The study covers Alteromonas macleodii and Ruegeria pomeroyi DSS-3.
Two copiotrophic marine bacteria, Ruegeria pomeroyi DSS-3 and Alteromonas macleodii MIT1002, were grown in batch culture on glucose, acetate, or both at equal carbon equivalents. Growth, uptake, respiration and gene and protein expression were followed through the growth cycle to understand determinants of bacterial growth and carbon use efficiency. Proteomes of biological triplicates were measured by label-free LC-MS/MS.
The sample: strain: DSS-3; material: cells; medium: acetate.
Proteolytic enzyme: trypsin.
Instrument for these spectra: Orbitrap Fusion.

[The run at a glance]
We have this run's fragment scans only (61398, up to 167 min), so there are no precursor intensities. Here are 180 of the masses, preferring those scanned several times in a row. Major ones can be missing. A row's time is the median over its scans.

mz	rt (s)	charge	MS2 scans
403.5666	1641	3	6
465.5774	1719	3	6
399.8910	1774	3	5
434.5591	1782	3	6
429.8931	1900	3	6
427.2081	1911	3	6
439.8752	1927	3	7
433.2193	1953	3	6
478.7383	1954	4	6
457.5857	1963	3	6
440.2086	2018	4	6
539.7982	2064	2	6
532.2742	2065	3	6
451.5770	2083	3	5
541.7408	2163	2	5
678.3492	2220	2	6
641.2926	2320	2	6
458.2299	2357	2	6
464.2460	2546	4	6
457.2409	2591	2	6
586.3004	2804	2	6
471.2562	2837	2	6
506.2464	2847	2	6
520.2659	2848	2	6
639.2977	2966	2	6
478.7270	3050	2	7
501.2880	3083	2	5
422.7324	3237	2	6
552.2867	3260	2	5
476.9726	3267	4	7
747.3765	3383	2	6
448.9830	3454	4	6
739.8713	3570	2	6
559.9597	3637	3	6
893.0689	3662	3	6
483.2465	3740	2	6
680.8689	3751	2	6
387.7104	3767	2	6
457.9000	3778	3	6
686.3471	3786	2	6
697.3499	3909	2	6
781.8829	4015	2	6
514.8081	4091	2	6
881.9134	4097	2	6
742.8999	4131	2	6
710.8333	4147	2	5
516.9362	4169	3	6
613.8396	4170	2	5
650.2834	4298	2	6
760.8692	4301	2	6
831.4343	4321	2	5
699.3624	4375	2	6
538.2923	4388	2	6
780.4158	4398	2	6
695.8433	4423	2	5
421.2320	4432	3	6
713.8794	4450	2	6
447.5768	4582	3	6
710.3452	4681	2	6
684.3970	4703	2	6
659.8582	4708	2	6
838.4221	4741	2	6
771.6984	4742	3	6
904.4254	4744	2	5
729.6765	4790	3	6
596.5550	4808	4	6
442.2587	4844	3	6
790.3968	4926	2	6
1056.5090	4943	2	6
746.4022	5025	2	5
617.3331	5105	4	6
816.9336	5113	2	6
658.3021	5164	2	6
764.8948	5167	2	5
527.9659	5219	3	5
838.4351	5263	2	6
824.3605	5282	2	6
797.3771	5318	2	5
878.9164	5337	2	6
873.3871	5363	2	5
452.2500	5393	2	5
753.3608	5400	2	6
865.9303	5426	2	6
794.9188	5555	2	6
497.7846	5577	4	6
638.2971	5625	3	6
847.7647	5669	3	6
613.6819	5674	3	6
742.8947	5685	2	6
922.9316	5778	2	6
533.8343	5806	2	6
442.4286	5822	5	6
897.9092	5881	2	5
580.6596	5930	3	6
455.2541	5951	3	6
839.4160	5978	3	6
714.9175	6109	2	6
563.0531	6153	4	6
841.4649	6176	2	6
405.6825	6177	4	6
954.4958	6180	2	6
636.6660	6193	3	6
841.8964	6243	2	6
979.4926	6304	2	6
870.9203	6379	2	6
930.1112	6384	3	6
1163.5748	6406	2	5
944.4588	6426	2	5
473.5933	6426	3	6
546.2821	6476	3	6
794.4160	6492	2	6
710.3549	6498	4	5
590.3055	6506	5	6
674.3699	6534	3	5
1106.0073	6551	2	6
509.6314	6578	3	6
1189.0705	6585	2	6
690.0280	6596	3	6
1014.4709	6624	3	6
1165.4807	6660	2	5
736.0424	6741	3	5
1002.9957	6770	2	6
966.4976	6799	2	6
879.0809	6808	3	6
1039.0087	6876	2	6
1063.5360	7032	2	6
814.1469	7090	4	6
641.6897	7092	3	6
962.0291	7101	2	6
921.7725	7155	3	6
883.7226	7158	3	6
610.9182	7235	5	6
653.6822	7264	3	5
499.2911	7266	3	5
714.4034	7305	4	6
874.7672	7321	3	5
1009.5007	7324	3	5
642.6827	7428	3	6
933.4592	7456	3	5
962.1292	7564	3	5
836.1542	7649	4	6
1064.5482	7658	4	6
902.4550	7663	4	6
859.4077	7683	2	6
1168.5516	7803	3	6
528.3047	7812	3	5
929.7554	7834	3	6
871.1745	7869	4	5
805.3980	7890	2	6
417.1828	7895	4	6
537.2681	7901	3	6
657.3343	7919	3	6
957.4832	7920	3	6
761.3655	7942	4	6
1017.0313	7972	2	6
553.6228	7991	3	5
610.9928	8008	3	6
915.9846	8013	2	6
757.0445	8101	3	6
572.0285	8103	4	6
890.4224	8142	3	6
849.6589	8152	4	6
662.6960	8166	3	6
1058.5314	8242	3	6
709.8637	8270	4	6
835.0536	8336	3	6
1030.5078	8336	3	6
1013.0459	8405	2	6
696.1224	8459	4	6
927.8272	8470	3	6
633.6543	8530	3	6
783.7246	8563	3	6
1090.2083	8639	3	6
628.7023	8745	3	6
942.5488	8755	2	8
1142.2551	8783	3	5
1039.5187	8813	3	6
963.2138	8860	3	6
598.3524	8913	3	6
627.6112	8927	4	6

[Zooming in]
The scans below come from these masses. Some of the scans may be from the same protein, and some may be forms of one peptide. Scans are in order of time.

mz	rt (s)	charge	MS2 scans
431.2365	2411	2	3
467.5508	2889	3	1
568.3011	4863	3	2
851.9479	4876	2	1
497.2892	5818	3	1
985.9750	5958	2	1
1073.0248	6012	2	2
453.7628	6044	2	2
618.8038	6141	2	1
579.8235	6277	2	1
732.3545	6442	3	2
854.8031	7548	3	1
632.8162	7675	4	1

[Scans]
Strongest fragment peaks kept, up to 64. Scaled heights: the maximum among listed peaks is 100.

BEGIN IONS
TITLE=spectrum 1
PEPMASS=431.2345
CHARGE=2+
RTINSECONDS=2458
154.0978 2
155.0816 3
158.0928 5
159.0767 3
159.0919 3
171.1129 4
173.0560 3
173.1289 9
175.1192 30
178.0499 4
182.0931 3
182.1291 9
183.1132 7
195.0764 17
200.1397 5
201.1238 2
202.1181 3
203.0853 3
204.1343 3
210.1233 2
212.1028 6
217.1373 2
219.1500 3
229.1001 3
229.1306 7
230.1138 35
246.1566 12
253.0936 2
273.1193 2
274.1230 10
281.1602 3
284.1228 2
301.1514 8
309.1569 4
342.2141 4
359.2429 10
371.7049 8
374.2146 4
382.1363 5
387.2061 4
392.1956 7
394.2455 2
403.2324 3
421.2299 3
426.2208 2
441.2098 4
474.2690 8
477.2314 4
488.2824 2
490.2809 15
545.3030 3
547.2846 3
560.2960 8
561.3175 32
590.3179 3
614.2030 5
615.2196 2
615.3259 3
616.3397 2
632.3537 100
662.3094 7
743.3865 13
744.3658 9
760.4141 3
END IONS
Proposed sequence: TQAAMIAR
Probability: 0.99
Source protein: DNA-binding response regulator, LuxR family (SPO0161, Q5LWW0)
Matched peaks:
| m/z | ion |
|---|---|
| 632.3537 | y6 |
| 230.1138 | b2 |
| 561.3175 | y5 |
| 175.1192 | y1 |
| 490.2809 | y4 |
| 743.3865 | y7-NH3 |
| 246.1566 | y2 |
| 274.1230 | internal-AAM |
| 359.2429 | y3 |
| 301.1514 | b3 |
| 229.1306 | y2-NH3 |
| 212.1028 | b2-H2O |
| 158.0928 | y1-NH3 |
| 342.2141 | y3-NH3 |
| 387.2061 | internal-AAMI |
| 202.1181 | a2 |
| 760.4141 | y7 |
| 281.1602 | y5^2 |
| 615.3259 | y6-NH3 |
| 203.0853 | internal-AM |
| 284.1228 | b3-NH3 |

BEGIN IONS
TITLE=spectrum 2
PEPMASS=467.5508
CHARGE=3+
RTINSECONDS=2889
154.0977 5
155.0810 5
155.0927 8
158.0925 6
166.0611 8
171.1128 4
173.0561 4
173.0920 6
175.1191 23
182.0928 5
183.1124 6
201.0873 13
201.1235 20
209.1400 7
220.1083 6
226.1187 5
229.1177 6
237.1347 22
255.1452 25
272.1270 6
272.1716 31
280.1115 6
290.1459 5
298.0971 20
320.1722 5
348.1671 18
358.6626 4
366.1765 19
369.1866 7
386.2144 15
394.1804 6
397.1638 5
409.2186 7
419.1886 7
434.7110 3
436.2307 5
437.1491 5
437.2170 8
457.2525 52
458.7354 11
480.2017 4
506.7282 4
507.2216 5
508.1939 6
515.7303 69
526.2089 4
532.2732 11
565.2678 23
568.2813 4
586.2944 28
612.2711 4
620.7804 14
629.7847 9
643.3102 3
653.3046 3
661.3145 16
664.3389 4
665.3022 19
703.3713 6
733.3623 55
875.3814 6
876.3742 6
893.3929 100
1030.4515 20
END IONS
Proposed sequence: AAEVHC(+57.02)FEANPR
Probability: 0.99
Source protein: Methyltransferase, FkbM family (SPO2650, Q5LQ46)
Matched peaks:
| m/z | ion |
|---|---|
| 893.3929 | y7 |
| 515.7303 | y8^2 |
| 733.3623 | y6 |
| 457.2525 | y4 |
| 272.1716 | y2 |
| 586.2944 | y5 |
| 255.1452 | y2-NH3 |
| 175.1191 | y1 |
| 565.2678 | y9^2 |
| 237.1347 | internal-VH |
| 1030.4515 | y8 |
| 201.1235 | internal-EV-CO |
| 298.0971 | internal-HC(+57.02) |
| 665.3022 | y11^2 |
| 366.1765 | internal-EVH |
| 348.1671 | internal-EVH-H2O |
| 386.2144 | y3 |
| 620.7804 | y10-H2O^2 |
| 201.0873 | internal-AE |
| 629.7847 | y10^2 |
| 437.2170 | internal-AEVH |
| 369.1866 | y3-NH3 |
| 209.1400 | internal-VH-CO |
| 173.0920 | internal-AE-CO |
| 229.1177 | internal-EV |
| 158.0925 | y1-NH3 |
| 272.1270 | b3 |
| 875.3814 | y7-H2O |
| 876.3742 | y7-NH3 |
| 507.2216 | y8-NH3^2 |
| 397.1638 | internal-VHC(+57.02) |
| 437.1491 | internal-C(+57.02)FE |
| 506.7282 | y8-H2O^2 |
| 526.2089 | internal-EVHC(+57.02) |
| 568.2813 | y5-H2O |

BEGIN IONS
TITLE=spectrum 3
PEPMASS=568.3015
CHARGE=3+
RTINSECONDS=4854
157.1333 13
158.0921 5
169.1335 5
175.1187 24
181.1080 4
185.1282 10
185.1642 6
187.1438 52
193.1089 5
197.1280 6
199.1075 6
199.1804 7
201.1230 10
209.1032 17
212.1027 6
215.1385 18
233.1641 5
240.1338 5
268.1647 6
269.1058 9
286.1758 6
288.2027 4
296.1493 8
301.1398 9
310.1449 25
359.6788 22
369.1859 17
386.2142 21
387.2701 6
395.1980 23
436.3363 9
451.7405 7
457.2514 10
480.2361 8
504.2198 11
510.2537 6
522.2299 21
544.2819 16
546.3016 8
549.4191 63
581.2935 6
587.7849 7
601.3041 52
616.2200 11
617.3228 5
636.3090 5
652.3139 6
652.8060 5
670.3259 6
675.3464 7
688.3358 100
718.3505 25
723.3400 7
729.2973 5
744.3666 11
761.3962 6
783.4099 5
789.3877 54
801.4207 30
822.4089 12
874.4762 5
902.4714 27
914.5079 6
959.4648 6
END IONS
Proposed sequence: HAPDTPVALLSGSAPNR
Probability: 0.99
Source protein: DNA-binding response regulator, LuxR family (SPO0161, Q5LWW0)
Matched peaks:
| m/z | ion |
|---|---|
| 688.3358 | y7 |
| 789.3877 | b8 |
| 601.3041 | y6 |
| 801.4207 | y8 |
| 902.4714 | b9 |
| 310.1449 | b6^2 |
| 718.3505 | b7 |
| 175.1187 | y1 |
| 395.1980 | b8^2 |
| 359.6788 | b7^2 |
| 522.2299 | b5 |
| 386.2142 | y3 |
| 369.1859 | y3-NH3 |
| 209.1032 | b2 |
| 544.2819 | y5 |
| 157.1333 | internal-AL-CO |
| 504.2198 | b5-H2O |
| 185.1282 | internal-AL |
| 457.2514 | y4 |
| 201.1230 | internal-LS |
| 301.1398 | b6-H2O^2 |
| 451.7405 | b9^2 |
| 670.3259 | y7-H2O |
| 212.1027 | internal-PN |
| 510.2537 | internal-PDTPV |
| 197.1280 | internal-PV |
| 761.3962 | a8 |
| 581.2935 | internal-PDTPVA |
| 268.1647 | internal-PVA |
| 914.5079 | y9 |
| 199.1075 | internal-TP |
| 874.4762 | a9 |
| 169.1335 | internal-PV-CO |
| 158.0921 | y1-NH3 |
| 783.4099 | y16^2 |
| 181.1080 | a2 |

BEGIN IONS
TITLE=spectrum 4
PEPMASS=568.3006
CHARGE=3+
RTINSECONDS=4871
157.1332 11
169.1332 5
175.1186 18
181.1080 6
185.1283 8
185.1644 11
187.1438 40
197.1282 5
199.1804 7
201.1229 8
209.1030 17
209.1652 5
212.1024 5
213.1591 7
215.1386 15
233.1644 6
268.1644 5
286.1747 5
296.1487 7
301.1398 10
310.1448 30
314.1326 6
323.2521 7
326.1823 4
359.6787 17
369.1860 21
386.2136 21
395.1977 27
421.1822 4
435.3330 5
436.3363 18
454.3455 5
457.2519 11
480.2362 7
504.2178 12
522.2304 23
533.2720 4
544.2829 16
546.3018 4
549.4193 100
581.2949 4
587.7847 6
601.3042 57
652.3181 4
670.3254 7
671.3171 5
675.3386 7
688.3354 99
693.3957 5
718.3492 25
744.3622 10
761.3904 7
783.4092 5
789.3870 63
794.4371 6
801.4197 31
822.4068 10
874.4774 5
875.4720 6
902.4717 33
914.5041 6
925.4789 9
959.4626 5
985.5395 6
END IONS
Same precursor as scan 3 and at about the same time. Shared peaks include that scan's y3, y4, y5, y6, y7, y8, y9 and y16^2.
Proposed sequence: HAPDTPVALLSGSAPNR
Probability: 0.99
Source protein: DNA-binding response regulator, LuxR family (SPO0161, Q5LWW0)
Matched peaks:
| m/z | ion |
|---|---|
| 688.3354 | y7 |
| 789.3870 | b8 |
| 601.3042 | y6 |
| 902.4717 | b9 |
| 801.4197 | y8 |
| 310.1448 | b6^2 |
| 395.1977 | b8^2 |
| 718.3492 | b7 |
| 522.2304 | b5 |
| 369.1860 | y3-NH3 |
| 386.2136 | y3 |
| 175.1186 | y1 |
| 359.6787 | b7^2 |
| 209.1030 | b2 |
| 544.2829 | y5 |
| 504.2178 | b5-H2O |
| 157.1332 | internal-AL-CO |
| 457.2519 | y4 |
| 301.1398 | b6-H2O^2 |
| 185.1283 | internal-AL |
| 201.1229 | internal-LS |
| 670.3254 | y7-H2O |
| 761.3904 | a8 |
| 314.1326 | internal-PDT |
| 985.5395 | y10 |
| 914.5041 | y9 |
| 181.1080 | a2 |
| 268.1644 | internal-PVA |
| 197.1282 | internal-PV |
| 212.1024 | internal-PN |
| 874.4774 | a9 |
| 169.1332 | internal-PV-CO |
| 783.4092 | y16^2 |
| 581.2949 | internal-PDTPVA |
| 421.1822 | b4 |

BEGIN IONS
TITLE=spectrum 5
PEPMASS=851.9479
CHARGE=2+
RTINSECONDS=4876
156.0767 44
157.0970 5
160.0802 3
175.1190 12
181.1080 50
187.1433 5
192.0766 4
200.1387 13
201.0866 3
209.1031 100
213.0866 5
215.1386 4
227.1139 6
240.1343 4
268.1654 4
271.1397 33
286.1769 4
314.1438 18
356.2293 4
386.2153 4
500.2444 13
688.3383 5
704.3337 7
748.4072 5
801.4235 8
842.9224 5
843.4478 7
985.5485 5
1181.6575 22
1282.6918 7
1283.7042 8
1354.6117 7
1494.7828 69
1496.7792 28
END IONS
Same neutral mass as scan 4, in a different charge state and at about the same time. Recurring here: scan 4's b2, y1, y3, y7, y8 and y10.
Proposed sequence: HAPDTPVALLSGSAPNR
Probability: 0.99
Source protein: DNA-binding response regulator, LuxR family (SPO0161, Q5LWW0)
Matched peaks:
| m/z | ion |
|---|---|
| 209.1031 | b2 |
| 1494.7828 | y15 |
| 181.1080 | a2 |
| 1181.6575 | y12 |
| 175.1190 | y1 |
| 801.4235 | y8 |
| 985.5485 | y10 |
| 213.0866 | internal-PD |
| 688.3383 | y7 |
| 268.1654 | internal-PVA |
| 386.2153 | y3 |

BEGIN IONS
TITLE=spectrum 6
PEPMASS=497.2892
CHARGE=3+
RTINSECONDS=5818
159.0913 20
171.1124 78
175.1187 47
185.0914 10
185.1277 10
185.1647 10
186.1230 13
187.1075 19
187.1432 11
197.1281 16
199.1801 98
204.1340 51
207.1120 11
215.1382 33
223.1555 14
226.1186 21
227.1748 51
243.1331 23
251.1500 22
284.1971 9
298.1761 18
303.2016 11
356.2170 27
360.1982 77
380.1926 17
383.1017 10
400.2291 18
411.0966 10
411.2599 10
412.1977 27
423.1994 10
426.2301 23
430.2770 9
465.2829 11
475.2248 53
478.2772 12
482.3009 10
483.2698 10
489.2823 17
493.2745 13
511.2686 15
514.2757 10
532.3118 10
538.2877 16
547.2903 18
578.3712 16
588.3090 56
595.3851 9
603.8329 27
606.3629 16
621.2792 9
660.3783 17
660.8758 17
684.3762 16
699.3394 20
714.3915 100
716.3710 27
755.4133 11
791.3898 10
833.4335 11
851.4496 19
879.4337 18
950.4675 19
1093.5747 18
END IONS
Proposed sequence: AVLIELHPQWVGK
Probability: 0.99
Source protein: Methyltransferase, FkbM family (SPO2650, Q5LQ46)
Matched peaks:
| m/z | ion |
|---|---|
| 714.3915 | y6 |
| 171.1124 | b2 |
| 204.1340 | y2 |
| 603.8329 | y10^2 |
| 356.2170 | internal-LIE |
| 412.1977 | internal-PQW |
| 426.2301 | y7^2 |
| 159.0913 | immonium W |
| 187.1075 | y2-NH3 |
| 851.4496 | y7 |
| 547.2903 | y9^2 |
| 1093.5747 | y9 |
| 489.2823 | y4 |
| 660.8758 | y11^2 isotope |
| 660.3783 | y11^2 |
| 380.1926 | internal-ELH |
| 538.2877 | y9-H2O^2 |
| 511.2686 | internal-PQWV |
| 493.2745 | internal-IELH |
| 186.1230 | y2-H2O |
| 303.2016 | y3 |
| 284.1971 | b3 |
Apparently also in the isolation window: LLTTIAYQLDGQR (3+, m/z 497.94): y1 175.1187, b2 227.1748, y3 360.1982, y4 475.2248, y5 588.3090, y6 716.3710, y7 879.4337, y8 950.4675

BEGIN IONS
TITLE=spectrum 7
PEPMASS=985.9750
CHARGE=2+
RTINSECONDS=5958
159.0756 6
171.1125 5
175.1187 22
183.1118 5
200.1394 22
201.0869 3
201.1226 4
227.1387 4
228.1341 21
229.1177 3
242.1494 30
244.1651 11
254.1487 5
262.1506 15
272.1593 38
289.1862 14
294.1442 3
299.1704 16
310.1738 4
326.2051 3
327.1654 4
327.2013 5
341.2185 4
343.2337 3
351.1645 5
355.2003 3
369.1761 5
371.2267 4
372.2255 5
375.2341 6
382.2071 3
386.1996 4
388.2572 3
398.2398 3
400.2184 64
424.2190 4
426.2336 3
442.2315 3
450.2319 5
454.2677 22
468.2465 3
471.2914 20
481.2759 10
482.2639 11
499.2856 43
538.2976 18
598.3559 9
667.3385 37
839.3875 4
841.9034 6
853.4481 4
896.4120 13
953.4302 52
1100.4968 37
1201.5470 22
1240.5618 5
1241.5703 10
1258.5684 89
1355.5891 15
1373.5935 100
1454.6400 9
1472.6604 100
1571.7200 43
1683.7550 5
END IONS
Proposed sequence: TGIQVVDGTFGGGDEYLSR
Probability: 0.99
Source protein: Spermidine/putrescine ABC transporter, periplasmic substrate-binding protein (SPO2007, Q5LRW4)
Matched peaks:
| m/z | ion |
|---|---|
| 1472.6604 | y14 |
| 1373.5935 | y13 |
| 1258.5684 | y12 |
| 400.2184 | b4 |
| 953.4302 | y9 |
| 1571.7200 | y15 |
| 499.2856 | b5 |
| 272.1593 | b3 |
| 1100.4968 | y10 |
| 667.3385 | y5 |
| 242.1494 | internal-IQ |
| 1201.5470 | y11 |
| 175.1187 | y1 |
| 200.1394 | internal-QV-CO |
| 228.1341 | internal-QV |
| 471.2914 | a5 |
| 538.2976 | y4 |
| 299.1704 | internal-GIQ |
| 262.1506 | y2 |
| 1355.5891 | y13-H2O |
| 896.4120 | y8 |
| 482.2639 | b5-NH3 |
| 244.1651 | a3 |
| 481.2759 | b5-H2O |
| 598.3559 | b6 |
| 1454.6400 | y14-H2O |
| 159.0756 | b2 |
| 375.2341 | y3 |
| 372.2255 | a4 |
| 327.2013 | internal-QVV |
| 183.1118 | internal-LS-H2O |
| 1240.5618 | y12-H2O |
| 171.1125 | internal-GI |
| 254.1487 | b3-H2O |
| 201.1226 | internal-LS |
| 341.2185 | internal-IQV |
| 839.3875 | y7 |
| 398.2398 | internal-GIQV |
| 382.2071 | b4-H2O |
| 442.2315 | internal-QVVD |

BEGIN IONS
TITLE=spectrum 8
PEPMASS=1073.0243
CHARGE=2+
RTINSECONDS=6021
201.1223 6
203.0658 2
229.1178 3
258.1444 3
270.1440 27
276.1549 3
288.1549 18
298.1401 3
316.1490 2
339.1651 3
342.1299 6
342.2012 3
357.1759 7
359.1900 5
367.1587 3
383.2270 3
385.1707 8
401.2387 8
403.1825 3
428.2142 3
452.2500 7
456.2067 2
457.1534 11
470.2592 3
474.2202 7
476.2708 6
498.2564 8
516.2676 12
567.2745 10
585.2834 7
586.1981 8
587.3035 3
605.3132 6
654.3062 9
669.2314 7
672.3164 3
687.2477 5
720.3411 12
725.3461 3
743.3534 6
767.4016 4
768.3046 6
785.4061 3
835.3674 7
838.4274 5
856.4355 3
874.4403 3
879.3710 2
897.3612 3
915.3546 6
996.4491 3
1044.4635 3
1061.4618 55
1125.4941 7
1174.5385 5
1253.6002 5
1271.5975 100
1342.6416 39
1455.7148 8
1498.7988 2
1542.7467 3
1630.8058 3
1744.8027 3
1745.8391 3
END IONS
Proposed sequence: SSILDSSLAPLPEDDETVEK
Probability: 0.99
Source protein: Methyltransferase, FkbM family (SPO2650, Q5LQ46)
Matched peaks:
| m/z | ion |
|---|---|
| 1271.5975 | y11 |
| 1061.4618 | y9 |
| 1342.6416 | y12 |
| 270.1440 | b3-H2O |
| 288.1549 | b3 |
| 516.2676 | b5 |
| 720.3411 | y6 |
| 457.1534 | internal-PEDD |
| 498.2564 | b5-H2O |
| 401.2387 | b4 |
| 586.1981 | internal-PEDDE |
| 1455.7148 | y13 |
| 835.3674 | y7 |
| 585.2834 | b6-H2O |
| 605.3132 | y5 |
| 342.1299 | internal-PED |
| 476.2708 | y4 |
| 201.1223 | internal-SI |
| 1174.5385 | y10 |
| 687.2477 | internal-PEDDET |
| 359.1900 | internal-SSLA |
| 229.1178 | internal-LD |
| 1542.7467 | y14 |
| 403.1825 | internal-LDSS |
| 587.3035 | y5-H2O |
| 785.4061 | b8-H2O |
| 258.1444 | y2-H2O |
| 298.1401 | internal-LDS-H2O |
| 276.1549 | y2 |
| 672.3164 | b7-H2O |
| 342.2012 | internal-ILD |
| 383.2270 | b4-H2O |
| 1744.8027 | y16 |
| 856.4355 | b9-H2O |
| 316.1490 | internal-LDS |
| 203.0658 | internal-DS |

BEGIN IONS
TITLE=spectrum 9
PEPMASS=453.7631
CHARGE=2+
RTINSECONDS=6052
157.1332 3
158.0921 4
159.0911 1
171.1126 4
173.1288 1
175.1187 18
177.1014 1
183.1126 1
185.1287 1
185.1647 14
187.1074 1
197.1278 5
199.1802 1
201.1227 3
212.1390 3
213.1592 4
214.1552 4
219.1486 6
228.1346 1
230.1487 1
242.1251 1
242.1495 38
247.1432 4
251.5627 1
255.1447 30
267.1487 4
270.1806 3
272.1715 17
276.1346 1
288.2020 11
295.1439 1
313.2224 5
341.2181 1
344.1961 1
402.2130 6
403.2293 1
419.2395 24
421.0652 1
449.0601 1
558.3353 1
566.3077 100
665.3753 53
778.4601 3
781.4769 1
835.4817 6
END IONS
Proposed sequence: AGLVFFPR
Probability: 0.50
Other contenders: AGIVFFPR 0.50
Source protein: Methyltransferase, FkbM family (SPO2650, Q5LQ46)
Matched peaks, assuming the first:
| m/z | ion |
|---|---|
| 566.3077 | y4 |
| 665.3753 | y5 |
| 242.1495 | b3 |
| 255.1447 | y2-NH3 |
| 419.2395 | y3 |
| 175.1187 | y1 |
| 272.1715 | y2 |
| 185.1647 | internal-LV-CO |
| 219.1486 | internal-VF-CO |
| 835.4817 | y7 |
| 402.2130 | y3-NH3 |
| 313.2224 | a4 |
| 247.1432 | internal-VF |
| 158.0921 | y1-NH3 |
| 213.1592 | internal-LV |
| 171.1126 | internal-GL |
| 267.1487 | internal-FF-CO |
| 214.1552 | a3 |
| 778.4601 | y6 |
| 270.1806 | internal-GLV |
| 341.2181 | b4 |
| 295.1439 | internal-FF |

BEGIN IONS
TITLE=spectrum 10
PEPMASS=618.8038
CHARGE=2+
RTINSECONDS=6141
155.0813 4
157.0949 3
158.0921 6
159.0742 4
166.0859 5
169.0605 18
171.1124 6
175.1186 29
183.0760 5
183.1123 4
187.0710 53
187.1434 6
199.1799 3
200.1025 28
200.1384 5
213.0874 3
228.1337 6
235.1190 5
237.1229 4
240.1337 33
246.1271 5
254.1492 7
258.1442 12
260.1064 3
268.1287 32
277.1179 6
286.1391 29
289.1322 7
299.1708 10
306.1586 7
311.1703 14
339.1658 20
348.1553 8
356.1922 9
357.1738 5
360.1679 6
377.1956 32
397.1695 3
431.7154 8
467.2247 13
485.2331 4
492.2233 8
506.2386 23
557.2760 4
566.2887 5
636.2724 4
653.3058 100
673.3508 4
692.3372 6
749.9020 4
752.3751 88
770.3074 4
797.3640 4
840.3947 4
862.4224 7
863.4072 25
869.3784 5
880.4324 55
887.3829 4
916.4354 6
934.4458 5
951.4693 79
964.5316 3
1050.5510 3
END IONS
Proposed sequence: EGVAQVFEAMR
Probability: 0.99
Source protein: Methyltransferase, FkbM family (SPO2650, Q5LQ46)
Matched peaks:
| m/z | ion |
|---|---|
| 653.3058 | y5 |
| 752.3751 | y6 |
| 951.4693 | y8 |
| 880.4324 | y7 |
| 187.0710 | b2 |
| 377.1956 | y3 |
| 268.1287 | b3-H2O |
| 175.1186 | y1 |
| 286.1391 | b3 |
| 200.1025 | internal-AQ |
| 863.4072 | y7-NH3 |
| 506.2386 | y4 |
| 339.1658 | b4-H2O |
| 169.0605 | b2-H2O |
| 467.2247 | b5-H2O |
| 258.1442 | a3 |
| 299.1708 | internal-VAQ |
| 356.1922 | internal-GVAQ |
| 431.7154 | y7-H2O^2 |
| 348.1553 | internal-FEA |
| 862.4224 | y7-H2O |
| 306.1586 | y2 |
| 289.1322 | y2-NH3 |
| 360.1679 | y3-NH3 |
| 277.1179 | internal-FE |
| 228.1337 | internal-QV |
| 171.1124 | internal-VA |
| 158.0921 | y1-NH3 |
| 357.1738 | b4 |
| 200.1384 | internal-QV-CO |
| 566.2887 | b6-H2O |
| 934.4458 | y8-NH3 |
| 159.0742 | a2 |
| 485.2331 | b5 |
| 157.0949 | internal-GV |

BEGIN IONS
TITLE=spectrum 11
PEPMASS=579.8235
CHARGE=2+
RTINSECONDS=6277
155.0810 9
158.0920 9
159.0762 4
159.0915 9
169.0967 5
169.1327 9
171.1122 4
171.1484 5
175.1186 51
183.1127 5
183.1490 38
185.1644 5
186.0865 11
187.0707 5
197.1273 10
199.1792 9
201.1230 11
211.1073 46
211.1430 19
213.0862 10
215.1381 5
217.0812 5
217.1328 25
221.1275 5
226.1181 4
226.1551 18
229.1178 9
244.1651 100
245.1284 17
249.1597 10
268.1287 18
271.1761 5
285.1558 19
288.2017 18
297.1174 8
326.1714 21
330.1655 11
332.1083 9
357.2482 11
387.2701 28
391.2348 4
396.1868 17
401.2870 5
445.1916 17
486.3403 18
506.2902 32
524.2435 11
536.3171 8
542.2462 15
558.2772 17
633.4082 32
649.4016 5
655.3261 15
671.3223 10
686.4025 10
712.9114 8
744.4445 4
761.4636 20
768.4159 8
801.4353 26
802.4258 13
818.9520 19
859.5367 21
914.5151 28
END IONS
Proposed sequence: FPLDTDILPK
Probability: 0.99
Source protein: Methyltransferase, FkbM family (SPO2650, Q5LQ46)
Matched peaks:
| m/z | ion |
|---|---|
| 244.1651 | y2 |
| 506.2902 | y9^2 |
| 914.5151 | y8 |
| 801.4353 | y7 |
| 217.1328 | a2 |
| 326.1714 | internal-PLD |
| 226.1551 | y2-H2O |
| 445.1916 | internal-LDTD |
| 245.1284 | b2 |
| 655.3261 | internal-PLDTDI |
| 542.2462 | internal-PLDTD |
| 357.2482 | y3 |
| 330.1655 | internal-LDT |
| 686.4025 | y6 |
| 332.1083 | internal-DTD |

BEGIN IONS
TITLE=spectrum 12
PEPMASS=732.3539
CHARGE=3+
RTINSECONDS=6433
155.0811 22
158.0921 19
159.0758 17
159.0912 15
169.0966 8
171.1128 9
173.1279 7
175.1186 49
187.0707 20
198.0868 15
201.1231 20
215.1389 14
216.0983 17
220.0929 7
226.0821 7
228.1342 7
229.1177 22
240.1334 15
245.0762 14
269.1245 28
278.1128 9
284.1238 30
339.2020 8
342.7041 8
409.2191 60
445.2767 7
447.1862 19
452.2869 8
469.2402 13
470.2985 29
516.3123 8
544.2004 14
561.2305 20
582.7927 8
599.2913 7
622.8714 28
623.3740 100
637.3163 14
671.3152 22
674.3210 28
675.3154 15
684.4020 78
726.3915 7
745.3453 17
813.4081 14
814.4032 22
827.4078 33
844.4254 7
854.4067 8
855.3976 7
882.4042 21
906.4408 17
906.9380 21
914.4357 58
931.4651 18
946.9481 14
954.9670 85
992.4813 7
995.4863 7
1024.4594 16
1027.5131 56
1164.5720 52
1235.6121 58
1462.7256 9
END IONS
Proposed sequence: ASQPGEYNIAHLSGVFDYAR
Probability: 0.99
Source protein: Spermidine/putrescine ABC transporter, periplasmic substrate-binding protein (SPO2007, Q5LRW4)
Matched peaks:
| m/z | ion |
|---|---|
| 954.9670 | y17^2 |
| 409.2191 | y3 |
| 914.4357 | y8 |
| 1235.6121 | y11 |
| 1027.5131 | y9 |
| 1164.5720 | y10 |
| 175.1186 | y1 |
| 827.4078 | y7 |
| 284.1238 | internal-PGE |
| 269.1245 | b3-H2O |
| 671.3152 | y5 |
| 155.0811 | internal-PG |
| 906.9380 | y16^2 isotope |
| 201.1231 | internal-LS |
| 561.2305 | internal-PGEYN |
| 187.0707 | internal-GE |
| 158.0921 | y1-NH3 |
| 447.1862 | internal-PGEY |
| 906.4408 | y16^2 |
| 216.0983 | internal-SQ |
| 159.0758 | b2 |
| 198.0868 | internal-SQ-H2O |
| 813.4081 | y14^2 |
| 278.1128 | internal-YN |
| 1462.7256 | y13 |
| 582.7927 | y10^2 |
| 173.1279 | internal-LS-CO |
| 228.1342 | internal-NI |

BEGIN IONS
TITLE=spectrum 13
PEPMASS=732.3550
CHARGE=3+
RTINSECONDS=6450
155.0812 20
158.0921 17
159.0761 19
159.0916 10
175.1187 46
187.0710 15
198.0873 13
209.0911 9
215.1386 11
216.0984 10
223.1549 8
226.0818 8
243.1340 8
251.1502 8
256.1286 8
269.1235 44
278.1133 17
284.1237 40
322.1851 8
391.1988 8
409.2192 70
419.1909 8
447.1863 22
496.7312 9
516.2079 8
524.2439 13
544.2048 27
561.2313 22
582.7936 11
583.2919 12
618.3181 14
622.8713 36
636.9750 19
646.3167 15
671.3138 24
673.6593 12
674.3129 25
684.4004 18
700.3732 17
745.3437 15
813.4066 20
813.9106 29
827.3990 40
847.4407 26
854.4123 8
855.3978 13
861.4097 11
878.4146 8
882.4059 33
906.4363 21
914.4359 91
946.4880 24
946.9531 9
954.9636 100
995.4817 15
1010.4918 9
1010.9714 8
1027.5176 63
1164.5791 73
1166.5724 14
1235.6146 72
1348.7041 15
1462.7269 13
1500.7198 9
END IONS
The same precursor as scan 12 and at about the same time. Shared peaks include scan 12's y8, y9, y10, y10^2, y11, y14^2, y16^2 and y17^2.
Proposed sequence: ASQPGEYNIAHLSGVFDYAR
Probability: 0.99
Source protein: Spermidine/putrescine ABC transporter, periplasmic substrate-binding protein (SPO2007, Q5LRW4)
Matched peaks:
| m/z | ion |
|---|---|
| 954.9636 | y17^2 |
| 914.4359 | y8 |
| 1164.5791 | y10 |
| 1235.6146 | y11 |
| 409.2192 | y3 |
| 1027.5176 | y9 |
| 175.1187 | y1 |
| 269.1235 | b3-H2O |
| 284.1237 | internal-PGE |
| 827.3990 | y7 |
| 813.9106 | y14^2 isotope |
| 674.3129 | internal-PGEYNI |
| 671.3138 | y5 |
| 447.1863 | internal-PGEY |
| 561.2313 | internal-PGEYN |
| 906.4363 | y16^2 |
| 155.0812 | internal-PG |
| 813.4066 | y14^2 |
| 636.9750 | y17^3 |
| 159.0761 | b2 |
| 278.1133 | internal-YN |
| 158.0921 | y1-NH3 |
| 1348.7041 | y12 |
| 187.0710 | internal-GE |
| 198.0873 | internal-SQ-H2O |
| 524.2439 | y4 |
| 583.2919 | y10^2 isotope |
| 582.7936 | y10^2 |
| 216.0984 | internal-SQ |
| 1010.4918 | y9-NH3 |
| 419.1909 | internal-GVFD |
| 391.1988 | internal-YNI |
| 251.1502 | internal-HL |
| 223.1549 | internal-HL-CO |
| 1010.9714 | b19^2 |
| 322.1851 | internal-IAH |

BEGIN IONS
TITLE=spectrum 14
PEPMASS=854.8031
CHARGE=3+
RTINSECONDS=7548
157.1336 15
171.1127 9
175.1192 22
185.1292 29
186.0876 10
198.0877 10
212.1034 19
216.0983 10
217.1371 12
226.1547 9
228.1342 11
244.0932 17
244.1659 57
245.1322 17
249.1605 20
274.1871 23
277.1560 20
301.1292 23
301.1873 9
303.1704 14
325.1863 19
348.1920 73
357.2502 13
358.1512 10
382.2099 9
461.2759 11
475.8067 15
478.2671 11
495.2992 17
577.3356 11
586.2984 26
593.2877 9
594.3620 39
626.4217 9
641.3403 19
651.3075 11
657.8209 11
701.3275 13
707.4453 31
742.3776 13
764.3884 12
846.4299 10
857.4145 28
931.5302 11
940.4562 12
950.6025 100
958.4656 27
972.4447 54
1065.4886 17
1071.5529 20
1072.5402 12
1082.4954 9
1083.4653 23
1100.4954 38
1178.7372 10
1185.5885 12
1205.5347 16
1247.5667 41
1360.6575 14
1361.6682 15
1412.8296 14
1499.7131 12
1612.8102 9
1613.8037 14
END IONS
Proposed sequence: YHGLGLTSELNEANIPNLGLVIPK
Probability: 0.99
Source protein: Spermidine/putrescine ABC transporter, periplasmic substrate-binding protein (SPO2007, Q5LRW4)
Matched peaks:
| m/z | ion |
|---|---|
| 950.6025 | y9 |
| 244.1659 | y2 |
| 594.3620 | internal-PNLGLV |
| 958.4656 | b9 |
| 301.1292 | b2 |
| 1071.5529 | b10 |
| 325.1863 | internal-NIP |
| 641.3403 | b6 |
| 475.8067 | y9^2 |
| 1613.8037 | b15 isotope |
| 357.2502 | y3 |
| 1499.7131 | b14 |
| 1185.5885 | b11 |
| 940.4562 | b9-H2O |
| 228.1342 | internal-GLG |
| 657.8209 | b12^2 |
| 846.4299 | b16-H2O^2 |
| 358.1512 | b3 |
| 226.1547 | y2-H2O |
| 382.2099 | internal-PNLG |
| 626.4217 | y6 |
| 1612.8102 | b15 |

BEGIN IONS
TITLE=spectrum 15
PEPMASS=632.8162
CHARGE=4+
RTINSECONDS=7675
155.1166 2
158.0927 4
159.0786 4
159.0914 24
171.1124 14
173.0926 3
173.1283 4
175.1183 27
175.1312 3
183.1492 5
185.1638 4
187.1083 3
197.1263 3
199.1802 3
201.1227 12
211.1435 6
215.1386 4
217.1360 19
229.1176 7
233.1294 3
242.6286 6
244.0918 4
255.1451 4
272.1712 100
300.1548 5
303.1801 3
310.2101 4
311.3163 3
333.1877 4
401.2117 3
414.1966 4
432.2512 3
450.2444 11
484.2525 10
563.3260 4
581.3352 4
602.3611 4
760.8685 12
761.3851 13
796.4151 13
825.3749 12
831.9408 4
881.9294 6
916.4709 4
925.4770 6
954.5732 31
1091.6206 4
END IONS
Proposed sequence: unidentified

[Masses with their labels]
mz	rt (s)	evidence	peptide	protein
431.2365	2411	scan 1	TQAAMIAR	DNA-binding response regulator, LuxR family (Q5LWW0)
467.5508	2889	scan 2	AAEVHC(+57.02)FEANPR	Methyltransferase, FkbM family (Q5LQ46)
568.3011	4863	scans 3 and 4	HAPDTPVALLSGSAPNR	DNA-binding response regulator, LuxR family (Q5LWW0)
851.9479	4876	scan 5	HAPDTPVALLSGSAPNR	DNA-binding response regulator, LuxR family (Q5LWW0)
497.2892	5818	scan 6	AVLIELHPQWVGK	Methyltransferase, FkbM family (Q5LQ46)
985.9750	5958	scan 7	TGIQVVDGTFGGGDEYLSR	Spermidine/putrescine ABC transporter, periplasmic substrate-binding protein (Q5LRW4)
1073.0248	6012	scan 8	SSILDSSLAPLPEDDETVEK	Methyltransferase, FkbM family (Q5LQ46)
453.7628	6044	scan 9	AGLVFFPR (I or L uncertain)	Methyltransferase, FkbM family (Q5LQ46)
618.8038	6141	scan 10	EGVAQVFEAMR	Methyltransferase, FkbM family (Q5LQ46)
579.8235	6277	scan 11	FPLDTDILPK	Methyltransferase, FkbM family (Q5LQ46)
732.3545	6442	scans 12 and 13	ASQPGEYNIAHLSGVFDYAR	Spermidine/putrescine ABC transporter, periplasmic substrate-binding protein (Q5LRW4)
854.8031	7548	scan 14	YHGLGLTSELNEANIPNLGLVIPK	Spermidine/putrescine ABC transporter, periplasmic substrate-binding protein (Q5LRW4)
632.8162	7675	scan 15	unknown	-

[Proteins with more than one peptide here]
- Scans 1, 3, 4 and 5: 2 peptides of DNA-binding response regulator, LuxR family (SPO0161, Q5LWW0). These scans cover residues 71-87 and 192-199 of its 204 residues.
- Scans 2, 6, 8, 9, 10 and 11: 6 peptides of Methyltransferase, FkbM family (SPO2650, Q5LQ46). These scans cover residues 20-29, 78-89, 126-145, 187-210 and 212-219 of its 232 residues.
- Scans 7, 12, 13 and 14: 3 peptides of Spermidine/putrescine ABC transporter, periplasmic substrate-binding protein (SPO2007, Q5LRW4). These scans cover residues 81-99 and 102-145 of its 383 residues.